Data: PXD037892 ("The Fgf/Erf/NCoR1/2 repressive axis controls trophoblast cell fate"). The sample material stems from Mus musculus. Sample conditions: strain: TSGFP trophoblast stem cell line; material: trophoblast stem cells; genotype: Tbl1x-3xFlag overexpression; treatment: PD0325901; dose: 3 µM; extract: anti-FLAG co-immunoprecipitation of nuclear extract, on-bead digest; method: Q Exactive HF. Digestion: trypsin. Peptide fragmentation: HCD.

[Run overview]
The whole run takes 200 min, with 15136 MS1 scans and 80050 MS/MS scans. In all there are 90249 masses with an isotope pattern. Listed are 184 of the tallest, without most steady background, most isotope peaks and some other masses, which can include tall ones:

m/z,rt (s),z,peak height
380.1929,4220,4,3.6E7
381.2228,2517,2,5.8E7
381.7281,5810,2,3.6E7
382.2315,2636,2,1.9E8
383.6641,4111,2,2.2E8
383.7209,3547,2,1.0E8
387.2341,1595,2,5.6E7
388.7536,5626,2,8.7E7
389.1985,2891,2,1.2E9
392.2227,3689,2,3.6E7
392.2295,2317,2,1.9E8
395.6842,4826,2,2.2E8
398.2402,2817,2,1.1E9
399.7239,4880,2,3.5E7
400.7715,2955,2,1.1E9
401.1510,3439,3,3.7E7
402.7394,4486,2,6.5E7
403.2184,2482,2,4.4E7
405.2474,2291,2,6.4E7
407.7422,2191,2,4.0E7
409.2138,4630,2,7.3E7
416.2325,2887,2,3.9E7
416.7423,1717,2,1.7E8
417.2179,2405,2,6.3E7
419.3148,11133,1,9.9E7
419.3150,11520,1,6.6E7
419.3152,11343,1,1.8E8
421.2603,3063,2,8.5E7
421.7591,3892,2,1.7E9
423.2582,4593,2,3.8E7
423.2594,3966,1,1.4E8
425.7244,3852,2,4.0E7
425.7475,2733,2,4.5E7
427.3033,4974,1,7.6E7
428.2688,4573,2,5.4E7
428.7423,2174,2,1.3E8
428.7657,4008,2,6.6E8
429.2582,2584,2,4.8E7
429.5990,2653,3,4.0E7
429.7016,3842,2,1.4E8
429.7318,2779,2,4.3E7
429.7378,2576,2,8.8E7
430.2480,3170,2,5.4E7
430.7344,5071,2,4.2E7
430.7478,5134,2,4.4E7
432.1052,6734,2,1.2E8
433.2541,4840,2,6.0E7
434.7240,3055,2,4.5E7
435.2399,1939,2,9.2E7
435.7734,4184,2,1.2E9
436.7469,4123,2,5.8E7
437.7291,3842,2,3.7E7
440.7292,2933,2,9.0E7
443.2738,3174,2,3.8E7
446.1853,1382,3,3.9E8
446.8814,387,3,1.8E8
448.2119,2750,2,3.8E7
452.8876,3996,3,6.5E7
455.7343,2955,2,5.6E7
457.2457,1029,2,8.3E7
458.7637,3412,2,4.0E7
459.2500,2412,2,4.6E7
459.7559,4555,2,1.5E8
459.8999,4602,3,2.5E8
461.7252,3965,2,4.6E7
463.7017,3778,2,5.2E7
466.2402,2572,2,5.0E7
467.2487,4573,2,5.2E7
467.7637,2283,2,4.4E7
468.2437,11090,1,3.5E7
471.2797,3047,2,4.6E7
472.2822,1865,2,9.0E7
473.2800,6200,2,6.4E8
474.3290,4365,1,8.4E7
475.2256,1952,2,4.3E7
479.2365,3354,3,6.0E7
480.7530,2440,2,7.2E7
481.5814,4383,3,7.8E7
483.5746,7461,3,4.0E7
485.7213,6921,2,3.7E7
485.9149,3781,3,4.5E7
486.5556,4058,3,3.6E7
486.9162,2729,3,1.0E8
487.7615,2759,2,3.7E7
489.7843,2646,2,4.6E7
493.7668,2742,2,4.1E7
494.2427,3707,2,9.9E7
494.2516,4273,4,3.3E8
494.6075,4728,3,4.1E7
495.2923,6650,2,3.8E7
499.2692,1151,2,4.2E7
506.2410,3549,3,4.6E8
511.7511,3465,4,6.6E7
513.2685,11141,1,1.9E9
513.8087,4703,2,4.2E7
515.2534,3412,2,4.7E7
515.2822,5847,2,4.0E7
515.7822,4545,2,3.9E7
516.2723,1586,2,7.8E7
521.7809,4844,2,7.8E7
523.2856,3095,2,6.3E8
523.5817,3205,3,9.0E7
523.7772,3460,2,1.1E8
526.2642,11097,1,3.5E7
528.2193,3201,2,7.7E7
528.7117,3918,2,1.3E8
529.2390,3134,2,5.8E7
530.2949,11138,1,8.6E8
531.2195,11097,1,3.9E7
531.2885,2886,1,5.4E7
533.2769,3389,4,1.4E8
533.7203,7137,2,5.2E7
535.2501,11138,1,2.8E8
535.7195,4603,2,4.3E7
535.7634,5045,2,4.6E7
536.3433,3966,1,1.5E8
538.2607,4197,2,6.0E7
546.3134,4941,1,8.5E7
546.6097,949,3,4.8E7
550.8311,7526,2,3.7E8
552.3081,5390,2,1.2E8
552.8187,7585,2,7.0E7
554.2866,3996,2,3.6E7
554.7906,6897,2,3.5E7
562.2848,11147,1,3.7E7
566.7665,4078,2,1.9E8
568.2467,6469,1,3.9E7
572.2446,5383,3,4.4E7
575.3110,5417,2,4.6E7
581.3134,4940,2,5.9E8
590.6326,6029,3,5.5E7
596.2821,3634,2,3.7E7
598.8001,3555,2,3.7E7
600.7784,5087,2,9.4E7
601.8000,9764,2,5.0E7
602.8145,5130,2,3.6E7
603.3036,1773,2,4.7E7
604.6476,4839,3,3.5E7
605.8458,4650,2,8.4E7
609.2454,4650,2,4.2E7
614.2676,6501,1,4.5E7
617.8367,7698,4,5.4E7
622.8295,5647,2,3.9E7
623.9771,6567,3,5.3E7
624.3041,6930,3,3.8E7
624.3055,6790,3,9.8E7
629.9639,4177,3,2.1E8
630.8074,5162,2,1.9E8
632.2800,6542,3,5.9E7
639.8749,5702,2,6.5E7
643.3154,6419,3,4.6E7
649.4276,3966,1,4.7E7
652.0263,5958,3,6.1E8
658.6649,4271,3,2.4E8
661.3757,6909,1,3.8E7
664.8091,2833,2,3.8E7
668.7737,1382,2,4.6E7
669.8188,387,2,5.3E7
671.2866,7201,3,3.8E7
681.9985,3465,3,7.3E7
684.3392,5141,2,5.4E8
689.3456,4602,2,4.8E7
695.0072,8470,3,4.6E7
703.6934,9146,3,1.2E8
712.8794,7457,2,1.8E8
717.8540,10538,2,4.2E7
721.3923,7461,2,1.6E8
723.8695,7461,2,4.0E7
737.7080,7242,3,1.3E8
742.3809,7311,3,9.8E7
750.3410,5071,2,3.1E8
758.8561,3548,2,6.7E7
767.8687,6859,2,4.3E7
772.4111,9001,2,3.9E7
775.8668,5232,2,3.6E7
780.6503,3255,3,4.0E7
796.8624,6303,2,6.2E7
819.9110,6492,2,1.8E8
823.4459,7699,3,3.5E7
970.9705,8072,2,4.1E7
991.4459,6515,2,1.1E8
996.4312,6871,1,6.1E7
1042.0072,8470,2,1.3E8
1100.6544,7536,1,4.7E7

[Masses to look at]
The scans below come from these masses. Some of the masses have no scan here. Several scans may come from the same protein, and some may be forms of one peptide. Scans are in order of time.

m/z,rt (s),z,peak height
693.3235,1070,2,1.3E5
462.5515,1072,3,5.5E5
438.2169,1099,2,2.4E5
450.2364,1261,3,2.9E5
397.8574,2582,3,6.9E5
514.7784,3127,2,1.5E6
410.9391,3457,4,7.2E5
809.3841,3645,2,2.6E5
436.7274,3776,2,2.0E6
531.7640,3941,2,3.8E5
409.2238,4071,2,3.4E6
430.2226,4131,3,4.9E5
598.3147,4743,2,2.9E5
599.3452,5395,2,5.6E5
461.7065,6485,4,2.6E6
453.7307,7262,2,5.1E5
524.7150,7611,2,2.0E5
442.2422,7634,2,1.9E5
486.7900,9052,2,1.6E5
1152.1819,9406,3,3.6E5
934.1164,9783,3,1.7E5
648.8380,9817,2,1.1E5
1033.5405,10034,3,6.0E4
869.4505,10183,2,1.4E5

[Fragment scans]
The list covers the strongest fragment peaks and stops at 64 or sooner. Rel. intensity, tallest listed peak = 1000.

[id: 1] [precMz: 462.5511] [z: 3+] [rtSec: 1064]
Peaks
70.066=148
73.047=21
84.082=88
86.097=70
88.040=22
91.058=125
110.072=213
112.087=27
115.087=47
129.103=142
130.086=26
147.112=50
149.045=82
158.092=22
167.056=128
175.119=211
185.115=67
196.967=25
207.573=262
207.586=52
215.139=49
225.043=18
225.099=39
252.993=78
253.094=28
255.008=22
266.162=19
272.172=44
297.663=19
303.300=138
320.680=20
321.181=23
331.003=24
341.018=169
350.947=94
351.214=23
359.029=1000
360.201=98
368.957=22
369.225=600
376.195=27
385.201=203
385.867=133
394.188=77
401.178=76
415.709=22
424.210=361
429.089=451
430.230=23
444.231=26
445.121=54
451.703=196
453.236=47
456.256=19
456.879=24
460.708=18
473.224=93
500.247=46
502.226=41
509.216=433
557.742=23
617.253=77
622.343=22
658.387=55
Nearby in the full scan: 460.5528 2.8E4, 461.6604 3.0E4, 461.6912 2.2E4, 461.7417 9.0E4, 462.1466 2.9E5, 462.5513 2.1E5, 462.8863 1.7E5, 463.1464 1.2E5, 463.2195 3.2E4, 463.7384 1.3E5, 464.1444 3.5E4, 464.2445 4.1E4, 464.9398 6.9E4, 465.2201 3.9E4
Top candidate: DDRTEERDPPR
Confidence in the match: 0.99
Source protein: Eukaryotic translation initiation factor 3 subunit A (Eif3a, P23116)
Matched peaks: 175.119 y1, 272.172 y2, 369.225 y3, 185.115 y3^2+, 320.680 y5^2+, 385.201 y6^2+, 500.247 y8^2+, 385.867 y9^3+, 424.210 y10^3+, 617.253 b5, 451.703 b7^2+, 509.216 b8^2+, 557.742 b9^2+, 158.092 y1-NH3, 351.214 y3-H2O, 622.343 y5-H2O, 376.195 y6-H2O^2+, 88.040 a1, 456.879 p-NH3^3+, 401.178 int(ERD), 502.226 int(DRTE), 70.066 immonium P, 112.087 immonium R-NH3

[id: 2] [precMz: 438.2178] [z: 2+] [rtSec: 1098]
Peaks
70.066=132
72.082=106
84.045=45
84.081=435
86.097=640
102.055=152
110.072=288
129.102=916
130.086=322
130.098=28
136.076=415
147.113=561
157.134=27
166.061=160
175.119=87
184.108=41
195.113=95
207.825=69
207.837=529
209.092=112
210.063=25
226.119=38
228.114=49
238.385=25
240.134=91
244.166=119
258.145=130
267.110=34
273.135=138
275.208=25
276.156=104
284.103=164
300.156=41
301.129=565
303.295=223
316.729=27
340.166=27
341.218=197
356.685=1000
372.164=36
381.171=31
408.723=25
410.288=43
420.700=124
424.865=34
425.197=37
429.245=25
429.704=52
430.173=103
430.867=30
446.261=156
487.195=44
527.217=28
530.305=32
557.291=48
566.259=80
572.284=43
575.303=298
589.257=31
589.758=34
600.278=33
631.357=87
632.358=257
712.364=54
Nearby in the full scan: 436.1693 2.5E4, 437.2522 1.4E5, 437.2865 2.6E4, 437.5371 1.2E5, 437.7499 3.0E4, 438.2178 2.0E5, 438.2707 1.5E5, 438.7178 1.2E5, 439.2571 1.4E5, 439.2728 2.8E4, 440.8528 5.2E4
Top candidate: YHEGIEK
Confidence in the match: 0.99
Source protein: Kinetochore protein Nuf2 (Nuf2, Q99P69)
Matched peaks: 147.113 y1, 276.156 y2, 446.261 y4, 575.303 y5, 712.364 y6, 356.685 y6^2+, 301.129 b2, 430.173 b3, 487.195 b4, 600.278 b5, 129.102 y1-H2O, 130.086 y1-NH3, 258.145 y2-H2O, 557.291 y5-H2O, 273.135 a2, 572.284 a5, 429.704 p-NH3^2+, 267.110 int(HE), 300.156 int(EGI), 84.045 immonium E-H2O, 84.081 immonium K-NH3, 86.097 immonium L/I, 102.055 immonium E, 110.072 immonium H, 136.076 immonium Y

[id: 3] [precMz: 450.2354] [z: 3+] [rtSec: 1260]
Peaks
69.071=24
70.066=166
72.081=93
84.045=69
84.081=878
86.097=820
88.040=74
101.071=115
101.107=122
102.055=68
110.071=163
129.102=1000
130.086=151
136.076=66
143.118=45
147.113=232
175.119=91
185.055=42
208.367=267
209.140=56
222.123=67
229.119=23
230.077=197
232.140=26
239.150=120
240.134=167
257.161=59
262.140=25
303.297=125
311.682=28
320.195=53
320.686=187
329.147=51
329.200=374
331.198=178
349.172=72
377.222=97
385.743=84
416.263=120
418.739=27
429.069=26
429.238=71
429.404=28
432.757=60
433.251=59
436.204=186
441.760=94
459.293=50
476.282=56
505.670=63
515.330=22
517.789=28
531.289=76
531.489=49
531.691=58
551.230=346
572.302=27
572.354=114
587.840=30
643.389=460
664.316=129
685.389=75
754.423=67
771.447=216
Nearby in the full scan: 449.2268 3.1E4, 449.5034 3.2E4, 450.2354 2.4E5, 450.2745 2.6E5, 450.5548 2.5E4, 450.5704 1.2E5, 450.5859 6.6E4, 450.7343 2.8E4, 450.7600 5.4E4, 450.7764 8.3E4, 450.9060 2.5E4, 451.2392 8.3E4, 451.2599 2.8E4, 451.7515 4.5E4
Top candidate: KKEEGIIDSSDK
Confidence in the match: 0.99
Source protein: Eukaryotic translation initiation factor 5 (Eif5, P59325)
Matched peaks: 147.113 y1, 262.140 y2, 349.172 y3, 436.204 y4, 551.230 y5, 664.316 y6, 129.102 b2^2+, 572.302 b5, 685.389 b6, 130.086 y1-NH3, 101.107 a1, 84.045 immonium E-H2O, 84.081 immonium K-NH3, 86.097 immonium L/I, 88.040 immonium D, 102.055 immonium E
Likely co-fragmented peptide: KQAGVAIGR/2 at m/z 450.27, with 175.119 y1, 232.140 y2, 257.161 b2, 416.263 y4, 515.330 y5, 572.354 y6, 643.389 y7, 771.447 y8

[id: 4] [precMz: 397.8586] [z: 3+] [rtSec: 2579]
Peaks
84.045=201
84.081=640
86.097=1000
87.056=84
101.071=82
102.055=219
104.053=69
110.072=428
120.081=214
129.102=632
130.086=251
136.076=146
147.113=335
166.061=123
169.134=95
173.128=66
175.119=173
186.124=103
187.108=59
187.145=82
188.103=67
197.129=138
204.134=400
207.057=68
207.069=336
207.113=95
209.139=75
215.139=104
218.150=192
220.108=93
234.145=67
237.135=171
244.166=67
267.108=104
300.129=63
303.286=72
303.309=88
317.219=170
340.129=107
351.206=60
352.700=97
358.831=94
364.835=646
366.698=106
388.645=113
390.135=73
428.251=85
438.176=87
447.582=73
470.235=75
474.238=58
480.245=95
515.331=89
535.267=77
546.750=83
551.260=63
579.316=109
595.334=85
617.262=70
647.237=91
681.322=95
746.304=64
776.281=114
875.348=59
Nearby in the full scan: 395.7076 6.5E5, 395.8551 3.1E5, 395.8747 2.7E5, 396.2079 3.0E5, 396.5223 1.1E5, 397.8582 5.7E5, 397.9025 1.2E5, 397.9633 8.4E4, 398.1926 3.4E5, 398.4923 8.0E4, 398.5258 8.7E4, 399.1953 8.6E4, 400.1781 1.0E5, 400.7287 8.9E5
Top candidate: VHELNEEIGK plus an aluminium ion in place of three protons (+23.958 Da), site not determined
Confidence in the match: 0.90
Source protein: Putative RNA-binding protein Luc7-like 2 (Luc7l2, Q7TNC4) (or a close relative)
Matched peaks: 147.113 y1, 204.134 y2, 317.219 y3, 546.750 y9^2+, 364.835 y9^3+, 237.135 b2, 390.135 b3, 617.262 b5, 746.304 b6, 875.348 b7, 438.176 b7^2+, 129.102 y1-H2O, 130.086 y1-NH3, 186.124 y2-H2O, 187.108 y2-NH3, 428.251 y4-H2O, 300.129 b5-H2O^2+, 209.139 a2, 84.045 immonium E-H2O, 84.081 immonium K-NH3, 86.097 immonium L/I, 87.056 immonium N, 102.055 immonium E, 110.072 immonium H

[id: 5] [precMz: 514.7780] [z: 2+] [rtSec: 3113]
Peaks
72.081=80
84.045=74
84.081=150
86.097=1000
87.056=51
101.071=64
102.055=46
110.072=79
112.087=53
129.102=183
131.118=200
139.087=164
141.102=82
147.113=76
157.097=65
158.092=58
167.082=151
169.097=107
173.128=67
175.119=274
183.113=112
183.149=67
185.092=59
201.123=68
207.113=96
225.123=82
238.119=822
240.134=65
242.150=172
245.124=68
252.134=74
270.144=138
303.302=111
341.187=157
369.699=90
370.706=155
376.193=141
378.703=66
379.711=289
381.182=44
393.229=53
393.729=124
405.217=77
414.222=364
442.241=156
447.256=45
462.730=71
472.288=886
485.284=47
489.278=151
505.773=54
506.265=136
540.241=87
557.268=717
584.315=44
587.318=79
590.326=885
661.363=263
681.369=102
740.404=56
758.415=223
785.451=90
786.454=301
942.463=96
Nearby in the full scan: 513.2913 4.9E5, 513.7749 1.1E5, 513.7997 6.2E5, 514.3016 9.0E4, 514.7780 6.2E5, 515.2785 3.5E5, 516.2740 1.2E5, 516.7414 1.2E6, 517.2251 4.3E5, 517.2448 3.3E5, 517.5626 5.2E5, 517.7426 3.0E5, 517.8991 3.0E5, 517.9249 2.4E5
Top candidate: RLGDDPLSR
Confidence in the match: 0.90
Source protein: Eukaryotic translation initiation factor 3 subunit A (Eif3a, P23116)
Matched peaks: 175.119 y1, 472.288 y4, 587.318 y5, 442.241 b4, 557.268 b5, 158.092 y1-NH3, 245.124 y2-NH3, 540.241 b5-NH3, 505.773 p-H2O^2+, 506.265 p-NH3^2+, 86.097 immonium L/I, 112.087 immonium R-NH3

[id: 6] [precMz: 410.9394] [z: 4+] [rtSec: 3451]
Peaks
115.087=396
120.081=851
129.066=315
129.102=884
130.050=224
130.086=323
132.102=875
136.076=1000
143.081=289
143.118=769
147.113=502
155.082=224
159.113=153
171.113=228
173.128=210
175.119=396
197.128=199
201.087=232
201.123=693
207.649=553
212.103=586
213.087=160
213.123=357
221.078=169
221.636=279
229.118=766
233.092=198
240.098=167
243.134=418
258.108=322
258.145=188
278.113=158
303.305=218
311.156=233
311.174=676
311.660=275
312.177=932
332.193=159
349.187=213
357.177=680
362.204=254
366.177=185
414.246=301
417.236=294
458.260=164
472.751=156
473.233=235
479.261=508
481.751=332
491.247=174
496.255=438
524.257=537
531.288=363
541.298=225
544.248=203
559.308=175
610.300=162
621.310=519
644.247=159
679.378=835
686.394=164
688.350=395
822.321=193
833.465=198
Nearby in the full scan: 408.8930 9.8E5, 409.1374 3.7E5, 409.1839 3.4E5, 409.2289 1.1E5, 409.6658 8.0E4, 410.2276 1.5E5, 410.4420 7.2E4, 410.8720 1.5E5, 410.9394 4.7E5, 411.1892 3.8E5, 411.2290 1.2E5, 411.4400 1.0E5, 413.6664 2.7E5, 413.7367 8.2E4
Top candidate: VEQLGAEGNVEESQK with an aluminium ion in place of three protons (+23.958 Da); the site is not settled
Confidence in the match: 0.40
Source protein: Putative RNA-binding protein Luc7-like 2 (Luc7l2, Q7TNC4), if the peptide is right
Matched peaks: 147.113 y1, 362.204 y3, 258.108 y4^2+, 644.247 y5, 229.118 b2, 357.177 b3, 129.102 y1-H2O, 130.086 y1-NH3, 258.145 y2-NH3, 201.123 a2

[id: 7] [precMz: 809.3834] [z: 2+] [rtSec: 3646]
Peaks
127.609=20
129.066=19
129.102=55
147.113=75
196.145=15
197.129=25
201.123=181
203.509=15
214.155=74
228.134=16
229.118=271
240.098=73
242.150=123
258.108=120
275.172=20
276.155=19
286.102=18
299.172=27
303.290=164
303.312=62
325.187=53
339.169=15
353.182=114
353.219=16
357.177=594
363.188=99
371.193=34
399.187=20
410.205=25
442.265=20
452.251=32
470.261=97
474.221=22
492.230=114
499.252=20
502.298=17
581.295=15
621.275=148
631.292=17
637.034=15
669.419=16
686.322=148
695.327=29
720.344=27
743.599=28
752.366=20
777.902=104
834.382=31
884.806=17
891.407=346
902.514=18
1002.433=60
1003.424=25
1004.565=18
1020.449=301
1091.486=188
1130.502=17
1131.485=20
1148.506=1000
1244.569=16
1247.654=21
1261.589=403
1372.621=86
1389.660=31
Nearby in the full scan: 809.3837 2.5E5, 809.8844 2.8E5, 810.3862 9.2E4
Top candidate: VEQLGAEGNVEESQ(deam)K
Confidence in the match: 0.95
Source protein: Putative RNA-binding protein Luc7-like 2 (Luc7l2, Q7TNC4)
Matched peaks: 147.113 y1, 276.155 y2, 363.188 y3, 492.230 y4, 621.275 y5, 720.344 y6, 834.382 y7, 891.407 y8, 1020.449 y9, 1091.486 y10, 1148.506 y11, 1261.589 y12, 1389.660 y13, 695.327 y13^2+, 229.118 b2, 357.177 b3, 470.261 b4, 129.102 y1-H2O, 474.221 y4-H2O, 1002.433 y9-H2O, 1003.424 y9-NH3, 1130.502 y11-H2O, 1131.485 y11-NH3, 1244.569 y12-NH3, 1372.621 y13-NH3, 686.322 y13-H2O^2+, 339.169 b3-H2O, 452.251 b4-H2O, 581.295 b6-NH3, 201.123 a2, 442.265 a4, 129.066 int(GA), 214.155 int(QL-CO), 240.098 int(EQ-H2O), 242.150 int(QL), 258.108 int(EQ), 299.172 int(QLG), 353.182 int(EQL-H2O), 371.193 int(EQL)

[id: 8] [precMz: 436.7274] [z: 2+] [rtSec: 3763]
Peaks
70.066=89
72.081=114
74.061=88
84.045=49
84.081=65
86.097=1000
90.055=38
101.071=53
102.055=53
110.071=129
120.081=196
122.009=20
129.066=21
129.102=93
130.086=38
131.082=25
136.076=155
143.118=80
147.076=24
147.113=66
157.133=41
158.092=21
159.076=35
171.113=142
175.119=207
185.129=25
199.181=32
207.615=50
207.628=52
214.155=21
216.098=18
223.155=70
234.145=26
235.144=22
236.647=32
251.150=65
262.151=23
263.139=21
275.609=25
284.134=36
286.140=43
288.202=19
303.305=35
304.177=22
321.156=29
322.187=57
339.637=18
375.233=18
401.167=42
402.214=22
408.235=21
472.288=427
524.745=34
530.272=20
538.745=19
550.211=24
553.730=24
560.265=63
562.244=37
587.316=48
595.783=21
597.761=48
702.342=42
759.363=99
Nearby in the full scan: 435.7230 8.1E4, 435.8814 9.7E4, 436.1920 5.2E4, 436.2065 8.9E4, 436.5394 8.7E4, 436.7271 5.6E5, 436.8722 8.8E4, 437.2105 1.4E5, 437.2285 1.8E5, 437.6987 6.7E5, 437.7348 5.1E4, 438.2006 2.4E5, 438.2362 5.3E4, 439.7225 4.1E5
Against scan 5, this peptide measures about 156.10 Da lighter. Shared peaks include scan 5's y1, y4 and y5. Shifted by that mass: that scan's b4 to 286.140 (b3 here), b5 to 401.167 (b4 here).
Top candidate: LGDDPLSR
Confidence in the match: 0.99
Source protein: Eukaryotic translation initiation factor 3 subunit A (Eif3a, P23116)
Matched peaks: 175.119 y1, 262.151 y2, 375.233 y3, 472.288 y4, 236.647 y4^2+, 587.316 y5, 702.342 y6, 759.363 y7, 171.113 b2, 286.140 b3, 401.167 b4, 158.092 y1-NH3, 143.118 a2, 70.066 immonium P, 86.097 immonium L/I

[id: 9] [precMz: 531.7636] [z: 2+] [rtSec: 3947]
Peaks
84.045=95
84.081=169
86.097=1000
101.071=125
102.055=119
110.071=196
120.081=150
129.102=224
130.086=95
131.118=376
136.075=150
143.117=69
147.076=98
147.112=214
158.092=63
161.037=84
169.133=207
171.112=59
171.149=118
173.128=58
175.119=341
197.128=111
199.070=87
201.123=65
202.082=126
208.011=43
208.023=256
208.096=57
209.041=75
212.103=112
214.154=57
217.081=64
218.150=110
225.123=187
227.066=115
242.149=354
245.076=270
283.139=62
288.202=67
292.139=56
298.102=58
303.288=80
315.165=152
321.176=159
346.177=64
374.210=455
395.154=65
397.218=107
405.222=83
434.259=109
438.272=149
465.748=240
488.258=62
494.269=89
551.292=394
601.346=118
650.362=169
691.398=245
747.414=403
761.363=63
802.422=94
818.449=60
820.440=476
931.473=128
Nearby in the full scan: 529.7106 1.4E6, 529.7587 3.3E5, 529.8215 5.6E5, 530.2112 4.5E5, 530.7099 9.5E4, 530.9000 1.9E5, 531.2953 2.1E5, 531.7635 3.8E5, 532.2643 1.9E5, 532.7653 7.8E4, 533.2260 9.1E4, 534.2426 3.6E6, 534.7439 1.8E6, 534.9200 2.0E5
Top candidate: EDAPVGPHLQ
Confidence in the match: 0.99
Source protein: Eukaryotic translation initiation factor 3 subunit A (Eif3a, P23116)
Matched peaks: 147.076 y1, 397.218 y3, 494.269 y4, 551.292 y5, 650.362 y6, 747.414 y7, 374.210 y7^2+, 818.449 y8, 245.076 b2, 242.149 y2-H2O, 227.066 b2-H2O, 298.102 b3-H2O, 395.154 b4-H2O, 102.055 a1, 217.081 a2, 292.139 int(GPH), 405.222 int(GPHL), 488.258 int(PVGPH), 601.346 int(PVGPHL), 84.045 immonium E-H2O, 86.097 immonium L/I, 101.071 immonium Q, 110.071 immonium H

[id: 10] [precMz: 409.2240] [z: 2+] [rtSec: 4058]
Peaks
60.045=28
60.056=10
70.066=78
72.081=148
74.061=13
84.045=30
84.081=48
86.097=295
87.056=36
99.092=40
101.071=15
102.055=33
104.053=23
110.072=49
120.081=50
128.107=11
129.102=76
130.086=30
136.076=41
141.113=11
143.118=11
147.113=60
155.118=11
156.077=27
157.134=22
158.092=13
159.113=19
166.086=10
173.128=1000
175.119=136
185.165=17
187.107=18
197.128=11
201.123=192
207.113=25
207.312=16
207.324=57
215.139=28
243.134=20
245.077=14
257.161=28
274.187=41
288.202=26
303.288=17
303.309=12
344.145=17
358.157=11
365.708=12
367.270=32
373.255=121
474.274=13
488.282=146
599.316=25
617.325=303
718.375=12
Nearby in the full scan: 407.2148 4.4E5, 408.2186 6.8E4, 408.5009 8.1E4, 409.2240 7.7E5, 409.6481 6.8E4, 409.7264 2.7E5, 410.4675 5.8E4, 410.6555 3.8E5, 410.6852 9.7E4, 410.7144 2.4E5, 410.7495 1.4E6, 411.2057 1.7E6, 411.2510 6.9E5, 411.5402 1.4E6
Top candidate: SLEDVVR
Confidence in the match: 0.99
Source protein: Eukaryotic translation initiation factor 3 subunit A (Eif3a, P23116)
Matched peaks: 175.119 y1, 274.187 y2, 373.255 y3, 488.282 y4, 617.325 y5, 365.708 y6^2+, 201.123 b2, 158.092 y1-NH3, 257.161 y2-NH3, 599.316 y5-H2O, 60.045 a1, 173.128 a2, 215.139 int(LE-CO), 243.134 int(LE), 245.077 int(ED), 344.145 int(EDV), 358.157 int(LED), 72.081 immonium V, 84.045 immonium E-H2O, 86.097 immonium L/I, 102.055 immonium E

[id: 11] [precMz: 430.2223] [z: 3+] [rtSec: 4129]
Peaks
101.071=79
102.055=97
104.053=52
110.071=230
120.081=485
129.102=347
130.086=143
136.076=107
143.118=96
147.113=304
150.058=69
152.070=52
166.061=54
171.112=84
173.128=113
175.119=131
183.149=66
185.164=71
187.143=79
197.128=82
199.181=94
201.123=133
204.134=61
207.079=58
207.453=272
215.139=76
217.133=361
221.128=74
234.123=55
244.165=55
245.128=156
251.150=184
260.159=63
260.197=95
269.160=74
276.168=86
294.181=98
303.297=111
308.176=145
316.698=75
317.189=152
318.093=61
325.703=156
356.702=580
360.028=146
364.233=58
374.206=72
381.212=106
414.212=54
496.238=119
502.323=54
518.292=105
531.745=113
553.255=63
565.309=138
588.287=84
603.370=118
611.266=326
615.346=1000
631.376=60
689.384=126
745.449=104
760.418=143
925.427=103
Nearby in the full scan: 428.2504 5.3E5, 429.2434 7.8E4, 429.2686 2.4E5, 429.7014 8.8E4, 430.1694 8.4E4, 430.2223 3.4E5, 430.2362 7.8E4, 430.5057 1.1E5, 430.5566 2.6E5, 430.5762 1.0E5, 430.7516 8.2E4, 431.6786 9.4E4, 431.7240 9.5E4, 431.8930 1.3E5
Top candidate: ILHNSLDDSFK
Confidence in the match: 0.99
Source protein: S1 RNA-binding domain-containing protein 1 (Srbd1, Q497V5)
Matched peaks: 147.113 y1, 294.181 y2, 381.212 y3, 496.238 y4, 611.266 y5, 925.427 y8, 531.745 y9^2+, 588.287 y10^2+, 364.233 b3, 565.309 b5, 129.102 y1-H2O, 130.086 y1-NH3, 276.168 y2-H2O, 199.181 a2, 318.093 int(DDS), 110.071 immonium H, 120.081 immonium F

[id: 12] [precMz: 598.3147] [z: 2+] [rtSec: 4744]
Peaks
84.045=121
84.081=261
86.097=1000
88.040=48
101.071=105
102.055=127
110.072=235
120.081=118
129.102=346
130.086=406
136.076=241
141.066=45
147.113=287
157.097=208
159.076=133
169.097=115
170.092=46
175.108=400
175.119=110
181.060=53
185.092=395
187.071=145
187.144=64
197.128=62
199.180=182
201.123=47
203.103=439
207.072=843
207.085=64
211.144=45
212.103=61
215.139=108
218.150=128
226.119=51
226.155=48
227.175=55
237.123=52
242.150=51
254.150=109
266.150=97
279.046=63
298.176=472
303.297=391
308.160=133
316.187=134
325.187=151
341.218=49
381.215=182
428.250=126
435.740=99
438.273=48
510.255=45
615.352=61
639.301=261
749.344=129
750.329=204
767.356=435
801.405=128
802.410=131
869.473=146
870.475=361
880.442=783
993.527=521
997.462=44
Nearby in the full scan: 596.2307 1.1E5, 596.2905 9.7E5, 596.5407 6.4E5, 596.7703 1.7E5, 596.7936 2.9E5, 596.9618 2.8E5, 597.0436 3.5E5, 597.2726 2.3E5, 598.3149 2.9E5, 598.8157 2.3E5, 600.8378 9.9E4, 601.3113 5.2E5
Top candidate: TTLLQEEYAK
Confidence in the match: 0.99
Source protein: Kinetochore protein Nuf2 (Nuf2, Q99P69)
Matched peaks: 147.113 y1, 218.150 y2, 381.215 y3, 510.255 y4, 639.301 y5, 767.356 y6, 880.442 y7, 993.527 y8, 203.103 b2, 316.187 b3, 129.102 y1-H2O, 130.086 y1-NH3, 201.123 y2-NH3, 749.344 y6-H2O, 750.329 y6-NH3, 185.092 b2-H2O, 298.176 b3-H2O, 175.108 a2, 187.144 int(TL-CO), 197.128 int(TL-H2O), 199.180 int(LL-CO), 215.139 int(TL), 227.175 int(LL), 242.150 int(LQ), 84.045 immonium E-H2O, 84.081 immonium K-NH3, 86.097 immonium L/I, 101.071 immonium Q, 102.055 immonium E, 136.076 immonium Y

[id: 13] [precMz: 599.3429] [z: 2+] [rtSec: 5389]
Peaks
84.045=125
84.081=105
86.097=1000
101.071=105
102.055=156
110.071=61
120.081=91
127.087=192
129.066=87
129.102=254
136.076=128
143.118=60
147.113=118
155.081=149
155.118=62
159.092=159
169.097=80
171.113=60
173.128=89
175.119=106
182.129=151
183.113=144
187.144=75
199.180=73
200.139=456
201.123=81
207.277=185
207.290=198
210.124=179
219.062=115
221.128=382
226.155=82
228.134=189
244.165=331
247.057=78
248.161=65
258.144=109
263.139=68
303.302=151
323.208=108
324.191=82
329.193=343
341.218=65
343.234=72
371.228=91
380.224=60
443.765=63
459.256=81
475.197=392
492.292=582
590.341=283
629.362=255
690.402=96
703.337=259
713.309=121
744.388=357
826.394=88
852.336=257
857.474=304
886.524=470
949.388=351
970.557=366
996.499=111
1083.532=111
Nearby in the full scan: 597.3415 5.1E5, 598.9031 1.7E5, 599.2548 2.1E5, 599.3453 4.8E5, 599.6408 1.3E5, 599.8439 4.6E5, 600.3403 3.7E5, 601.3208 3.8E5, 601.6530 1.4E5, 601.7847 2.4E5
Top candidate: QVIIDGLSQPK
Confidence in the match: 0.99
Source protein: S1 RNA-binding domain-containing protein 1 (Srbd1, Q497V5)
Matched peaks: 147.113 y1, 244.165 y2, 459.256 y4, 629.362 y6, 744.388 y7, 857.474 y8, 970.557 y9, 228.134 b2, 341.218 b3, 129.102 y1-H2O, 226.155 y2-H2O, 210.124 b2-H2O, 323.208 b3-H2O, 324.191 b3-NH3, 101.071 a1, 200.139 a2, 590.341 p-H2O^2+, 258.144 int(GLS), 84.045 immonium Q-NH3, 84.081 immonium K-NH3, 86.097 immonium L/I

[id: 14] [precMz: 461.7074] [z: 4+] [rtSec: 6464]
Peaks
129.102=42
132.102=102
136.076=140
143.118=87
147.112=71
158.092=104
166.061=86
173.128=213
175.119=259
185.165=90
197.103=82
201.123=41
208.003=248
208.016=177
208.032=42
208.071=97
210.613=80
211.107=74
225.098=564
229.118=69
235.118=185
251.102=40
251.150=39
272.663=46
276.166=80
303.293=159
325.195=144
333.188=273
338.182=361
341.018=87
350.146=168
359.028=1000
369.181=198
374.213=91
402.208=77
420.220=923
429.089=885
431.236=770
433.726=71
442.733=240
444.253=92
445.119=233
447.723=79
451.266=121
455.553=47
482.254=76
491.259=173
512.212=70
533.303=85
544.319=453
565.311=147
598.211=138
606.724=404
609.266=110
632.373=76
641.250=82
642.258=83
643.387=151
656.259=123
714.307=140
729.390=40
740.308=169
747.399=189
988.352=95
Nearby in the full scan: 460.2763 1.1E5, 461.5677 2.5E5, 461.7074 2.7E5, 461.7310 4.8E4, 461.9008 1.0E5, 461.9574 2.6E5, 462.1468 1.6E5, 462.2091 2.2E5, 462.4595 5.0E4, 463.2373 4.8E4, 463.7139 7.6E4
Top candidate: SHLLNC(mmts)C(mmts)PHDVLSGTR
Confidence in the match: 0.99
Source protein: Putative RNA-binding protein Luc7-like 2 (Luc7l2, Q7TNC4)
Matched peaks: 175.119 y1, 276.166 y2, 333.188 y3, 420.220 y4, 210.613 y4^2+, 533.303 y5, 632.373 y6, 747.399 y7, 442.733 y8^2+, 491.259 y9^2+, 225.098 b2, 338.182 b3, 451.266 b4, 565.311 b5, 714.307 b6, 606.724 b10^2+, 656.259 b11^2+, 158.092 y1-NH3, 402.208 y4-H2O, 729.390 y7-H2O, 433.726 y8-H2O^2+, 482.254 y9-H2O^2+, 598.211 b10-NH3^2+, 197.103 a2, 173.128 int(LS-CO), 201.123 int(LS), 235.118 int(PH), 251.150 int(HL), 350.146 int(PHD)

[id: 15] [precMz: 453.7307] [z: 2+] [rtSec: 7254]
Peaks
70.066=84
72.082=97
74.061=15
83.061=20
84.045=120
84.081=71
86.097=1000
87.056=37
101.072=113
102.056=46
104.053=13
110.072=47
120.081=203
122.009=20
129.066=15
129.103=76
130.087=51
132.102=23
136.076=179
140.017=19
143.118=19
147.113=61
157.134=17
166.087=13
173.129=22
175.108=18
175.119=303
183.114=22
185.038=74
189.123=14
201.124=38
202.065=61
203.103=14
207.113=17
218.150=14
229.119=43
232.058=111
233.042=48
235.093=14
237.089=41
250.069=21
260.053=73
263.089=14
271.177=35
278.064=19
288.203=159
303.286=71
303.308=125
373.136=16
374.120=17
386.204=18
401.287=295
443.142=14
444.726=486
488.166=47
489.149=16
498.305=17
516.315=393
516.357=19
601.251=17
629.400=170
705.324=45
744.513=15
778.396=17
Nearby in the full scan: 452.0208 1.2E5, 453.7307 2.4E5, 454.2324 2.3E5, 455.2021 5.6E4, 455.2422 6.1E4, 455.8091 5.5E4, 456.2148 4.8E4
Top candidate: QC(mmts)LDLLR
Confidence in the match: 0.99
Source protein: Eukaryotic translation initiation factor 3 subunit A (Eif3a, P23116)
Matched peaks: 175.119 y1, 288.203 y2, 401.287 y3, 516.315 y4, 629.400 y5, 778.396 y6, 278.064 b2, 271.177 y2-NH3, 498.305 y4-H2O, 260.053 b2-H2O, 373.136 b3-H2O, 374.120 b3-NH3, 488.166 b4-H2O, 489.149 b4-NH3, 601.251 b5-H2O, 101.072 a1, 250.069 a2, 444.726 p-H2O^2+, 201.124 int(LD-CO), 229.119 int(LD), 235.093 int(C(mmts)L-CO), 263.089 int(C(mmts)L), 84.045 immonium Q-NH3, 86.097 immonium L/I

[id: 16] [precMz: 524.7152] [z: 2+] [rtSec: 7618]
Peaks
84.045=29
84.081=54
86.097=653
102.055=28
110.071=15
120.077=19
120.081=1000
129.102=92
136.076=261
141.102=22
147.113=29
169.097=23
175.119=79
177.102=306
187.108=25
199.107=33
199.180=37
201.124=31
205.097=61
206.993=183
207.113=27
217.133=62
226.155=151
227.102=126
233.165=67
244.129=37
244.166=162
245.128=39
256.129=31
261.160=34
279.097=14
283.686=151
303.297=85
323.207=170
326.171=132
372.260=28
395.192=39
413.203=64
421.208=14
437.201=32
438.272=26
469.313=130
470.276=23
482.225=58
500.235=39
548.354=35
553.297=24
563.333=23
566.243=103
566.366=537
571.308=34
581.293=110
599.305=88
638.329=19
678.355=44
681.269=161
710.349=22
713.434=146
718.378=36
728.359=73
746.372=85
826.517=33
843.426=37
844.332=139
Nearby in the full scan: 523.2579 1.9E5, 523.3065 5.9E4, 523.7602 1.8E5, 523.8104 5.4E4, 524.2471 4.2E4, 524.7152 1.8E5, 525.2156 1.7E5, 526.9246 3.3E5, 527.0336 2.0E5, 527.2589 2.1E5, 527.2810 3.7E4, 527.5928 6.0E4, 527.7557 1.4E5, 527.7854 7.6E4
Top candidate: GFYDEC(mmts)LR
Confidence in the match: 0.75
Source protein: Serine/threonine-protein phosphatase 2A catalytic subunit alpha isoform (Ppp2ca, P63330) (or a close relative), if the peptide is right
Matched peaks: 175.119 y1, 437.201 y3, 566.243 y4, 681.269 y5, 844.332 y6, 205.097 b2, 177.102 a2, 279.097 int(YD), 84.045 immonium E-H2O, 86.097 immonium L/I, 102.055 immonium E, 120.081 immonium F, 136.076 immonium Y

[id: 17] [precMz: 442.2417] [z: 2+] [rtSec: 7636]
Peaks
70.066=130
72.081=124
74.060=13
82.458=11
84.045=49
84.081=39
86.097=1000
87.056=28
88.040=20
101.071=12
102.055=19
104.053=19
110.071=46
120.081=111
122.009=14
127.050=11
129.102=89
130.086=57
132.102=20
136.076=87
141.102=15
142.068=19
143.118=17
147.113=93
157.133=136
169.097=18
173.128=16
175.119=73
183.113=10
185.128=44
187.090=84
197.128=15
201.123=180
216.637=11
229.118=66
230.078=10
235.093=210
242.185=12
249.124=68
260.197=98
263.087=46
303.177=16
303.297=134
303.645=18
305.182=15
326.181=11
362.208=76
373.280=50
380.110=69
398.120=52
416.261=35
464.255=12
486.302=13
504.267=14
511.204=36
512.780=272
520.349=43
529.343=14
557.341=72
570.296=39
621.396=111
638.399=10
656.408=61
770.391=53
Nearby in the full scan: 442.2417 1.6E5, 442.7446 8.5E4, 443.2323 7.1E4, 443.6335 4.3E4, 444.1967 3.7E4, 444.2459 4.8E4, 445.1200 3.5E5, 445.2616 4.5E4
Top candidate: LC(mmts)TFILK
Confidence in the match: 0.99
Source protein: Eukaryotic translation initiation factor 5 (Eif5, P59325)
Matched peaks: 147.113 y1, 260.197 y2, 373.280 y3, 520.349 y4, 621.396 y5, 770.391 y6, 263.087 b2, 511.204 b4, 129.102 y1-H2O, 130.086 y1-NH3, 242.185 y2-H2O, 235.093 a2, 249.124 int(TF), 362.208 int(TFI), 380.110 int(C(mmts)TF-H2O), 398.120 int(C(mmts)TF), 74.060 immonium T, 84.081 immonium K-NH3, 86.097 immonium L/I, 120.081 immonium F

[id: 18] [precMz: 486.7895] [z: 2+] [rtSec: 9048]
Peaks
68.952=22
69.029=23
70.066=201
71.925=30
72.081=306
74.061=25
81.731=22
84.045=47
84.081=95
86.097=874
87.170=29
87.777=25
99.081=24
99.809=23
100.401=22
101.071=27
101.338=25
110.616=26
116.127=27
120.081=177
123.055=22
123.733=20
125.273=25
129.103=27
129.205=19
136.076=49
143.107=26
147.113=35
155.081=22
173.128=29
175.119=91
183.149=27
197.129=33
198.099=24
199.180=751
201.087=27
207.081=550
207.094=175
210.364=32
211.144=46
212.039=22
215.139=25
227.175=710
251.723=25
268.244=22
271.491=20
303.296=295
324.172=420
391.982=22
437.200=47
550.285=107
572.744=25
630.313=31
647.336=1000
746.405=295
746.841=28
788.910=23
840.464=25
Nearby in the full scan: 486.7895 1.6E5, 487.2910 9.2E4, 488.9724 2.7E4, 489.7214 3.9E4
Top candidate: LIVPLLC(mmts)R
Confidence in the match: 0.95
Source protein: S1 RNA-binding domain-containing protein 1 (Srbd1, Q497V5)
Matched peaks: 175.119 y1, 437.200 y3, 550.285 y4, 647.336 y5, 324.172 y5^2+, 746.405 y6, 227.175 b2, 630.313 y5-NH3, 199.180 a2, 183.149 int(PL-CO), 197.129 int(VP), 211.144 int(PL), 70.066 immonium P, 72.081 immonium V, 86.097 immonium L/I

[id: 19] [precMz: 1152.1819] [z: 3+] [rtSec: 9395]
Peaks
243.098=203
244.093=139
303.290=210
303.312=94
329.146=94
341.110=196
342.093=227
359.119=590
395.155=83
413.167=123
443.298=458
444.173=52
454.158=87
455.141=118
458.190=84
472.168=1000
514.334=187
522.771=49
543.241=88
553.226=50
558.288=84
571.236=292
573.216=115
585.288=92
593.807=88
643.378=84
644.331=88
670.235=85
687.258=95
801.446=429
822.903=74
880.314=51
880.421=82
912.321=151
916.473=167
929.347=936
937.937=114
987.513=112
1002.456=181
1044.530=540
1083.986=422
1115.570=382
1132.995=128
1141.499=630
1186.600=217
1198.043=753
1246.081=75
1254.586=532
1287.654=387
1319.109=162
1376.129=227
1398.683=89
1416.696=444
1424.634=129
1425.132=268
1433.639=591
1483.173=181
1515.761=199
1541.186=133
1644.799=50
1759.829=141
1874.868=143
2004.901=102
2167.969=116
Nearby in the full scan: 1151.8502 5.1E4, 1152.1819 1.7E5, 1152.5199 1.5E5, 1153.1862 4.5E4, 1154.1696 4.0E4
Top candidate: ESN(deam)VQEVRC(mmts)PVTVC(mmts)GDVHGQFHDLM(ox)ELFR picked at isotope +1
Confidence in the match: 0.30
Other possibilities: ESNVQEVRC(mmts)PVTVC(mmts)GDVHGQFHDLM(ox)ELFR picked at isotope +2 - 0.20
Either deamidation, or the instrument picked a heavier isotope.
Source protein: Serine/threonine-protein phosphatase 2A catalytic subunit alpha isoform (Ppp2ca, P63330) (or a close relative), if the peptide is right
Matched peaks for the leading candidate: 1644.799 y13, 822.903 y13^2+, 1759.829 y14, 880.421 y14^2+, 1287.654 y10-CH4SO, 413.167 b4-H2O

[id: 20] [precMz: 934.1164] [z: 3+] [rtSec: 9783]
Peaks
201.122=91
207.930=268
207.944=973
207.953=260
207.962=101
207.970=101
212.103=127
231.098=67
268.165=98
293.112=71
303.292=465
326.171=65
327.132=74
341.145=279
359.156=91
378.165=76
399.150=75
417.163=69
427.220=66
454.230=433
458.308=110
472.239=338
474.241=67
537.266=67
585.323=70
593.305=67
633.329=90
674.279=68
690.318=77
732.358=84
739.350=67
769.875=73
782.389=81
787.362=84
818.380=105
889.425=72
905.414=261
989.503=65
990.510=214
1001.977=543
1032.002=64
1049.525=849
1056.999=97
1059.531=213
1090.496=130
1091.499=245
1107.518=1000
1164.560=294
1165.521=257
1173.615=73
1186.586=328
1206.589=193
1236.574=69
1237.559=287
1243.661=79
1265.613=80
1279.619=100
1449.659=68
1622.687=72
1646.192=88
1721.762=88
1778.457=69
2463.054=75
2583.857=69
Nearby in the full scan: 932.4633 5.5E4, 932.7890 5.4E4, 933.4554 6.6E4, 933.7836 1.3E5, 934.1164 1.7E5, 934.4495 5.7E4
Top candidate: ADATLIPN(deam)PLDQTC(mmts)IHPESYDIAVR picked at isotope +1
Confidence in the match: 0.55
Other possibilities: ADATLIPNPLDQTC(mmts)IHPESYDIAVR picked at isotope +2 - 0.35
Either deamidation, or the instrument picked a heavier isotope.
Source protein: S1 RNA-binding domain-containing protein 1 (Srbd1, Q497V5)
Matched peaks for the leading candidate: 458.308 y4, 1049.525 y9, 1186.586 y10, 1001.977 y17^2+, 1164.560 y20^2+, 359.156 b4, 472.239 b5, 585.323 b6, 341.145 b4-H2O, 454.230 b5-H2O, 990.510 b10-NH3, 326.171 int(IPN(deam))

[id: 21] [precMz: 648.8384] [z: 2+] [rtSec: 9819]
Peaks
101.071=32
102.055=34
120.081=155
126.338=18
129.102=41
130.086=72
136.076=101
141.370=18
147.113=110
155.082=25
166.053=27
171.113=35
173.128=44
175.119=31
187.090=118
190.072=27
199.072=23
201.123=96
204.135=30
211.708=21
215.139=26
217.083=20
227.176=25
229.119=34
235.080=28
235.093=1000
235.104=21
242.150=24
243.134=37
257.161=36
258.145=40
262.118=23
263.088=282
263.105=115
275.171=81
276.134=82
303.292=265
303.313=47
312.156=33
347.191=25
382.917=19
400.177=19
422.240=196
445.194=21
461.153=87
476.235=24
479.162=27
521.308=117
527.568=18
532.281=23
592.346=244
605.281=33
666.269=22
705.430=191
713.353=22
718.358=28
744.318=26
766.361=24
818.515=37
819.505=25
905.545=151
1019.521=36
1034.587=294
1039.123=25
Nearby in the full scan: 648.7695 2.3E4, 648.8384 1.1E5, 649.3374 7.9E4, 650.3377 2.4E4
Top candidate: C(mmts)IESLIAVFQK
Confidence in the match: 0.99
Source protein: Protein S100-A11 (S100a11, P50543)
Matched peaks: 147.113 y1, 275.171 y2, 422.240 y3, 521.308 y4, 592.346 y5, 705.430 y6, 818.515 y7, 905.545 y8, 1034.587 y9, 263.088 b2, 479.162 b4, 129.102 y1-H2O, 130.086 y1-NH3, 257.161 y2-H2O, 258.145 y2-NH3, 461.153 b4-H2O, 235.093 a2, 171.113 int(AV), 173.128 int(SL-CO), 199.072 int(ES-H2O), 201.123 int(SL), 215.139 int(IE-CO), 217.083 int(ES), 227.176 int(LI), 243.134 int(IE), 276.134 int(FQ), 101.071 immonium Q, 102.055 immonium E, 120.081 immonium F
Likely co-fragmented peptide: LQNELDNVSTLLEEAEK/3 at m/z 649.00, with 242.150 b2, 347.191 y3, 476.235 y4, 605.281 y5, 718.358 y6, 1019.521 y9

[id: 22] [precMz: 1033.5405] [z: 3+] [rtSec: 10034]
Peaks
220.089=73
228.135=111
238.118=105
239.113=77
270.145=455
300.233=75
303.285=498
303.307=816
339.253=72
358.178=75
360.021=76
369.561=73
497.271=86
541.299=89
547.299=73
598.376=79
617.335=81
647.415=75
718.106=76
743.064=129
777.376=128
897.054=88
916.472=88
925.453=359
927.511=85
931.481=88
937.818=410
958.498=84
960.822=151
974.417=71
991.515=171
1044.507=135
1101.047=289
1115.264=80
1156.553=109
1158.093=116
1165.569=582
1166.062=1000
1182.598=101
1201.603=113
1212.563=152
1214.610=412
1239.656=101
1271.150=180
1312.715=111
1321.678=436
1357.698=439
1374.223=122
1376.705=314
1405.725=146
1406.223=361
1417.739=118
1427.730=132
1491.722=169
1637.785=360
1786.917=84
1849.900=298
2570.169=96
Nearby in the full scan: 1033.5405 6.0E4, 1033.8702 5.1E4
Top candidate: unassigned

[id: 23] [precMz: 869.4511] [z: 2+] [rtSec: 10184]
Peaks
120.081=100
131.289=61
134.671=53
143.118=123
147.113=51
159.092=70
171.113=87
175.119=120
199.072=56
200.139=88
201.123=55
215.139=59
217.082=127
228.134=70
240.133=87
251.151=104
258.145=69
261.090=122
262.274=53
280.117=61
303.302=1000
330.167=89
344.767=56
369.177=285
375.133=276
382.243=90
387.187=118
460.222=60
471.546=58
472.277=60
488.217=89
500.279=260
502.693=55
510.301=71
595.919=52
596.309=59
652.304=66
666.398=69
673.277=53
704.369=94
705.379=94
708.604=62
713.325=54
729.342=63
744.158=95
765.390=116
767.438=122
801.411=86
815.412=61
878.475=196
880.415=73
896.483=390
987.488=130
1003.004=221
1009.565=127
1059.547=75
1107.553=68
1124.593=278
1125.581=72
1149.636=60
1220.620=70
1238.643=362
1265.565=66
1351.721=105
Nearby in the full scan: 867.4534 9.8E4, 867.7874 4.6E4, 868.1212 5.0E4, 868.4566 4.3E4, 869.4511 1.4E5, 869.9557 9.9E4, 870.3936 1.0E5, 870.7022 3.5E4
Top candidate: GLSELNDIETGVQHIL
Confidence in the match: 0.99
Source protein: S1 RNA-binding domain-containing protein 1 (Srbd1, Q497V5)
Matched peaks: 382.243 y3, 510.301 y4, 666.398 y6, 767.438 y7, 896.483 y8, 1009.565 y9, 1124.593 y10, 1238.643 y11, 1351.721 y12, 171.113 b2, 258.145 b3, 387.187 b4, 729.342 b7, 878.475 y8-H2O, 1107.553 y10-NH3, 1220.620 y11-H2O, 240.133 b3-H2O, 369.177 b4-H2O, 596.309 b6-H2O, 143.118 a2, 199.072 int(SE-H2O), 200.139 int(LN-CO), 201.123 int(LS), 217.082 int(SE), 228.134 int(LN), 251.151 int(HI), 330.167 int(LSE)

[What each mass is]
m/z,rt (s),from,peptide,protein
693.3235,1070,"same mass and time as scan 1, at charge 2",DDRTEERDPPR,Eif3a
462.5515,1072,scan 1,DDRTEERDPPR,Eif3a
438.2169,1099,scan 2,YHEGIEK,Nuf2
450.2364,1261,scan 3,KKEEGIIDSSDK,Eif5
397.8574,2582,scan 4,"VHELNEEIGK, carrying an aluminium ion in place of three protons (+23.958 Da) at an undetermined site",Luc7l2 (or a close relative)
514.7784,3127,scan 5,RLGDDPLSR,Eif3a
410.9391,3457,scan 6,"VEQLGAEGNVEESQK, carrying an aluminium ion in place of three protons (+23.958 Da) at an undetermined site (only a guess)","Luc7l2, if the peptide is right"
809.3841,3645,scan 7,VEQLGAEGNVEESQ(deam)K,Luc7l2
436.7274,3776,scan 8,LGDDPLSR,Eif3a
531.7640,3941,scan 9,EDAPVGPHLQ,Eif3a
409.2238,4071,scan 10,SLEDVVR,Eif3a
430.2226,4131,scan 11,ILHNSLDDSFK,Srbd1
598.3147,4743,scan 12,TTLLQEEYAK,Nuf2
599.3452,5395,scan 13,QVIIDGLSQPK,Srbd1
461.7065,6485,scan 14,SHLLNC(mmts)C(mmts)PHDVLSGTR,Luc7l2
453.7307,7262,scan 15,QC(mmts)LDLLR,Eif3a
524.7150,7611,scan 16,GFYDEC(mmts)LR (uncertain),"Ppp2ca (or a close relative), if the peptide is right"
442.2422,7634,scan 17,LC(mmts)TFILK,Eif5
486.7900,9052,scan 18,LIVPLLC(mmts)R,Srbd1
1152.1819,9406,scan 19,ESN(deam)VQEVRC(mmts)PVTVC(mmts)GDVHGQFHDLM(ox)ELFR picked at isotope +1 (only a guess),"Ppp2ca (or a close relative), if the peptide is right"
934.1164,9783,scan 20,ADATLIPN(deam)PLDQTC(mmts)IHPESYDIAVR picked at isotope +1 (uncertain),Srbd1
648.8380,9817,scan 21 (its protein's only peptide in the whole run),C(mmts)IESLIAVFQK,S100a11 (rests on one peptide)
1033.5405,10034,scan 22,no label,-
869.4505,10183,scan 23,GLSELNDIETGVQHIL,Srbd1

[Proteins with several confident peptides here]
- Scans 1, 5, 8, 9, 10 and 15: 6 peptides of Eukaryotic translation initiation factor 3 subunit A (Eif3a, P23116). These scans cover residues 85-91, 159-165, 503-512, 877-885 and 1282-1292 of its 1344 residues.
- Scans 2 and 12: 2 peptides of Kinetochore protein Nuf2 (Nuf2, Q99P69). These scans cover residues 202-211 and 433-439 of its 463 residues.
- Scans 3 and 17: 2 peptides of Eukaryotic translation initiation factor 5 (Eif5, P59325). These scans cover residues 137-143 and 248-259 of its 429 residues.
- Scans 4, 7 and 14: 3 peptides of Putative RNA-binding protein Luc7-like 2 (Luc7l2, Q7TNC4). These scans cover residues 38-53, 126-135 and 140-154 of its 392 residues. 1 of the peptides could also come from a close relative. Scan 6 may belong here too.
- Scans 11, 13, 18, 20 and 23: 5 peptides of S1 RNA-binding domain-containing protein 1 (Srbd1, Q497V5). These scans cover residues 353-368, 479-489, 491-498, 801-825 and 870-880 of its 982 residues.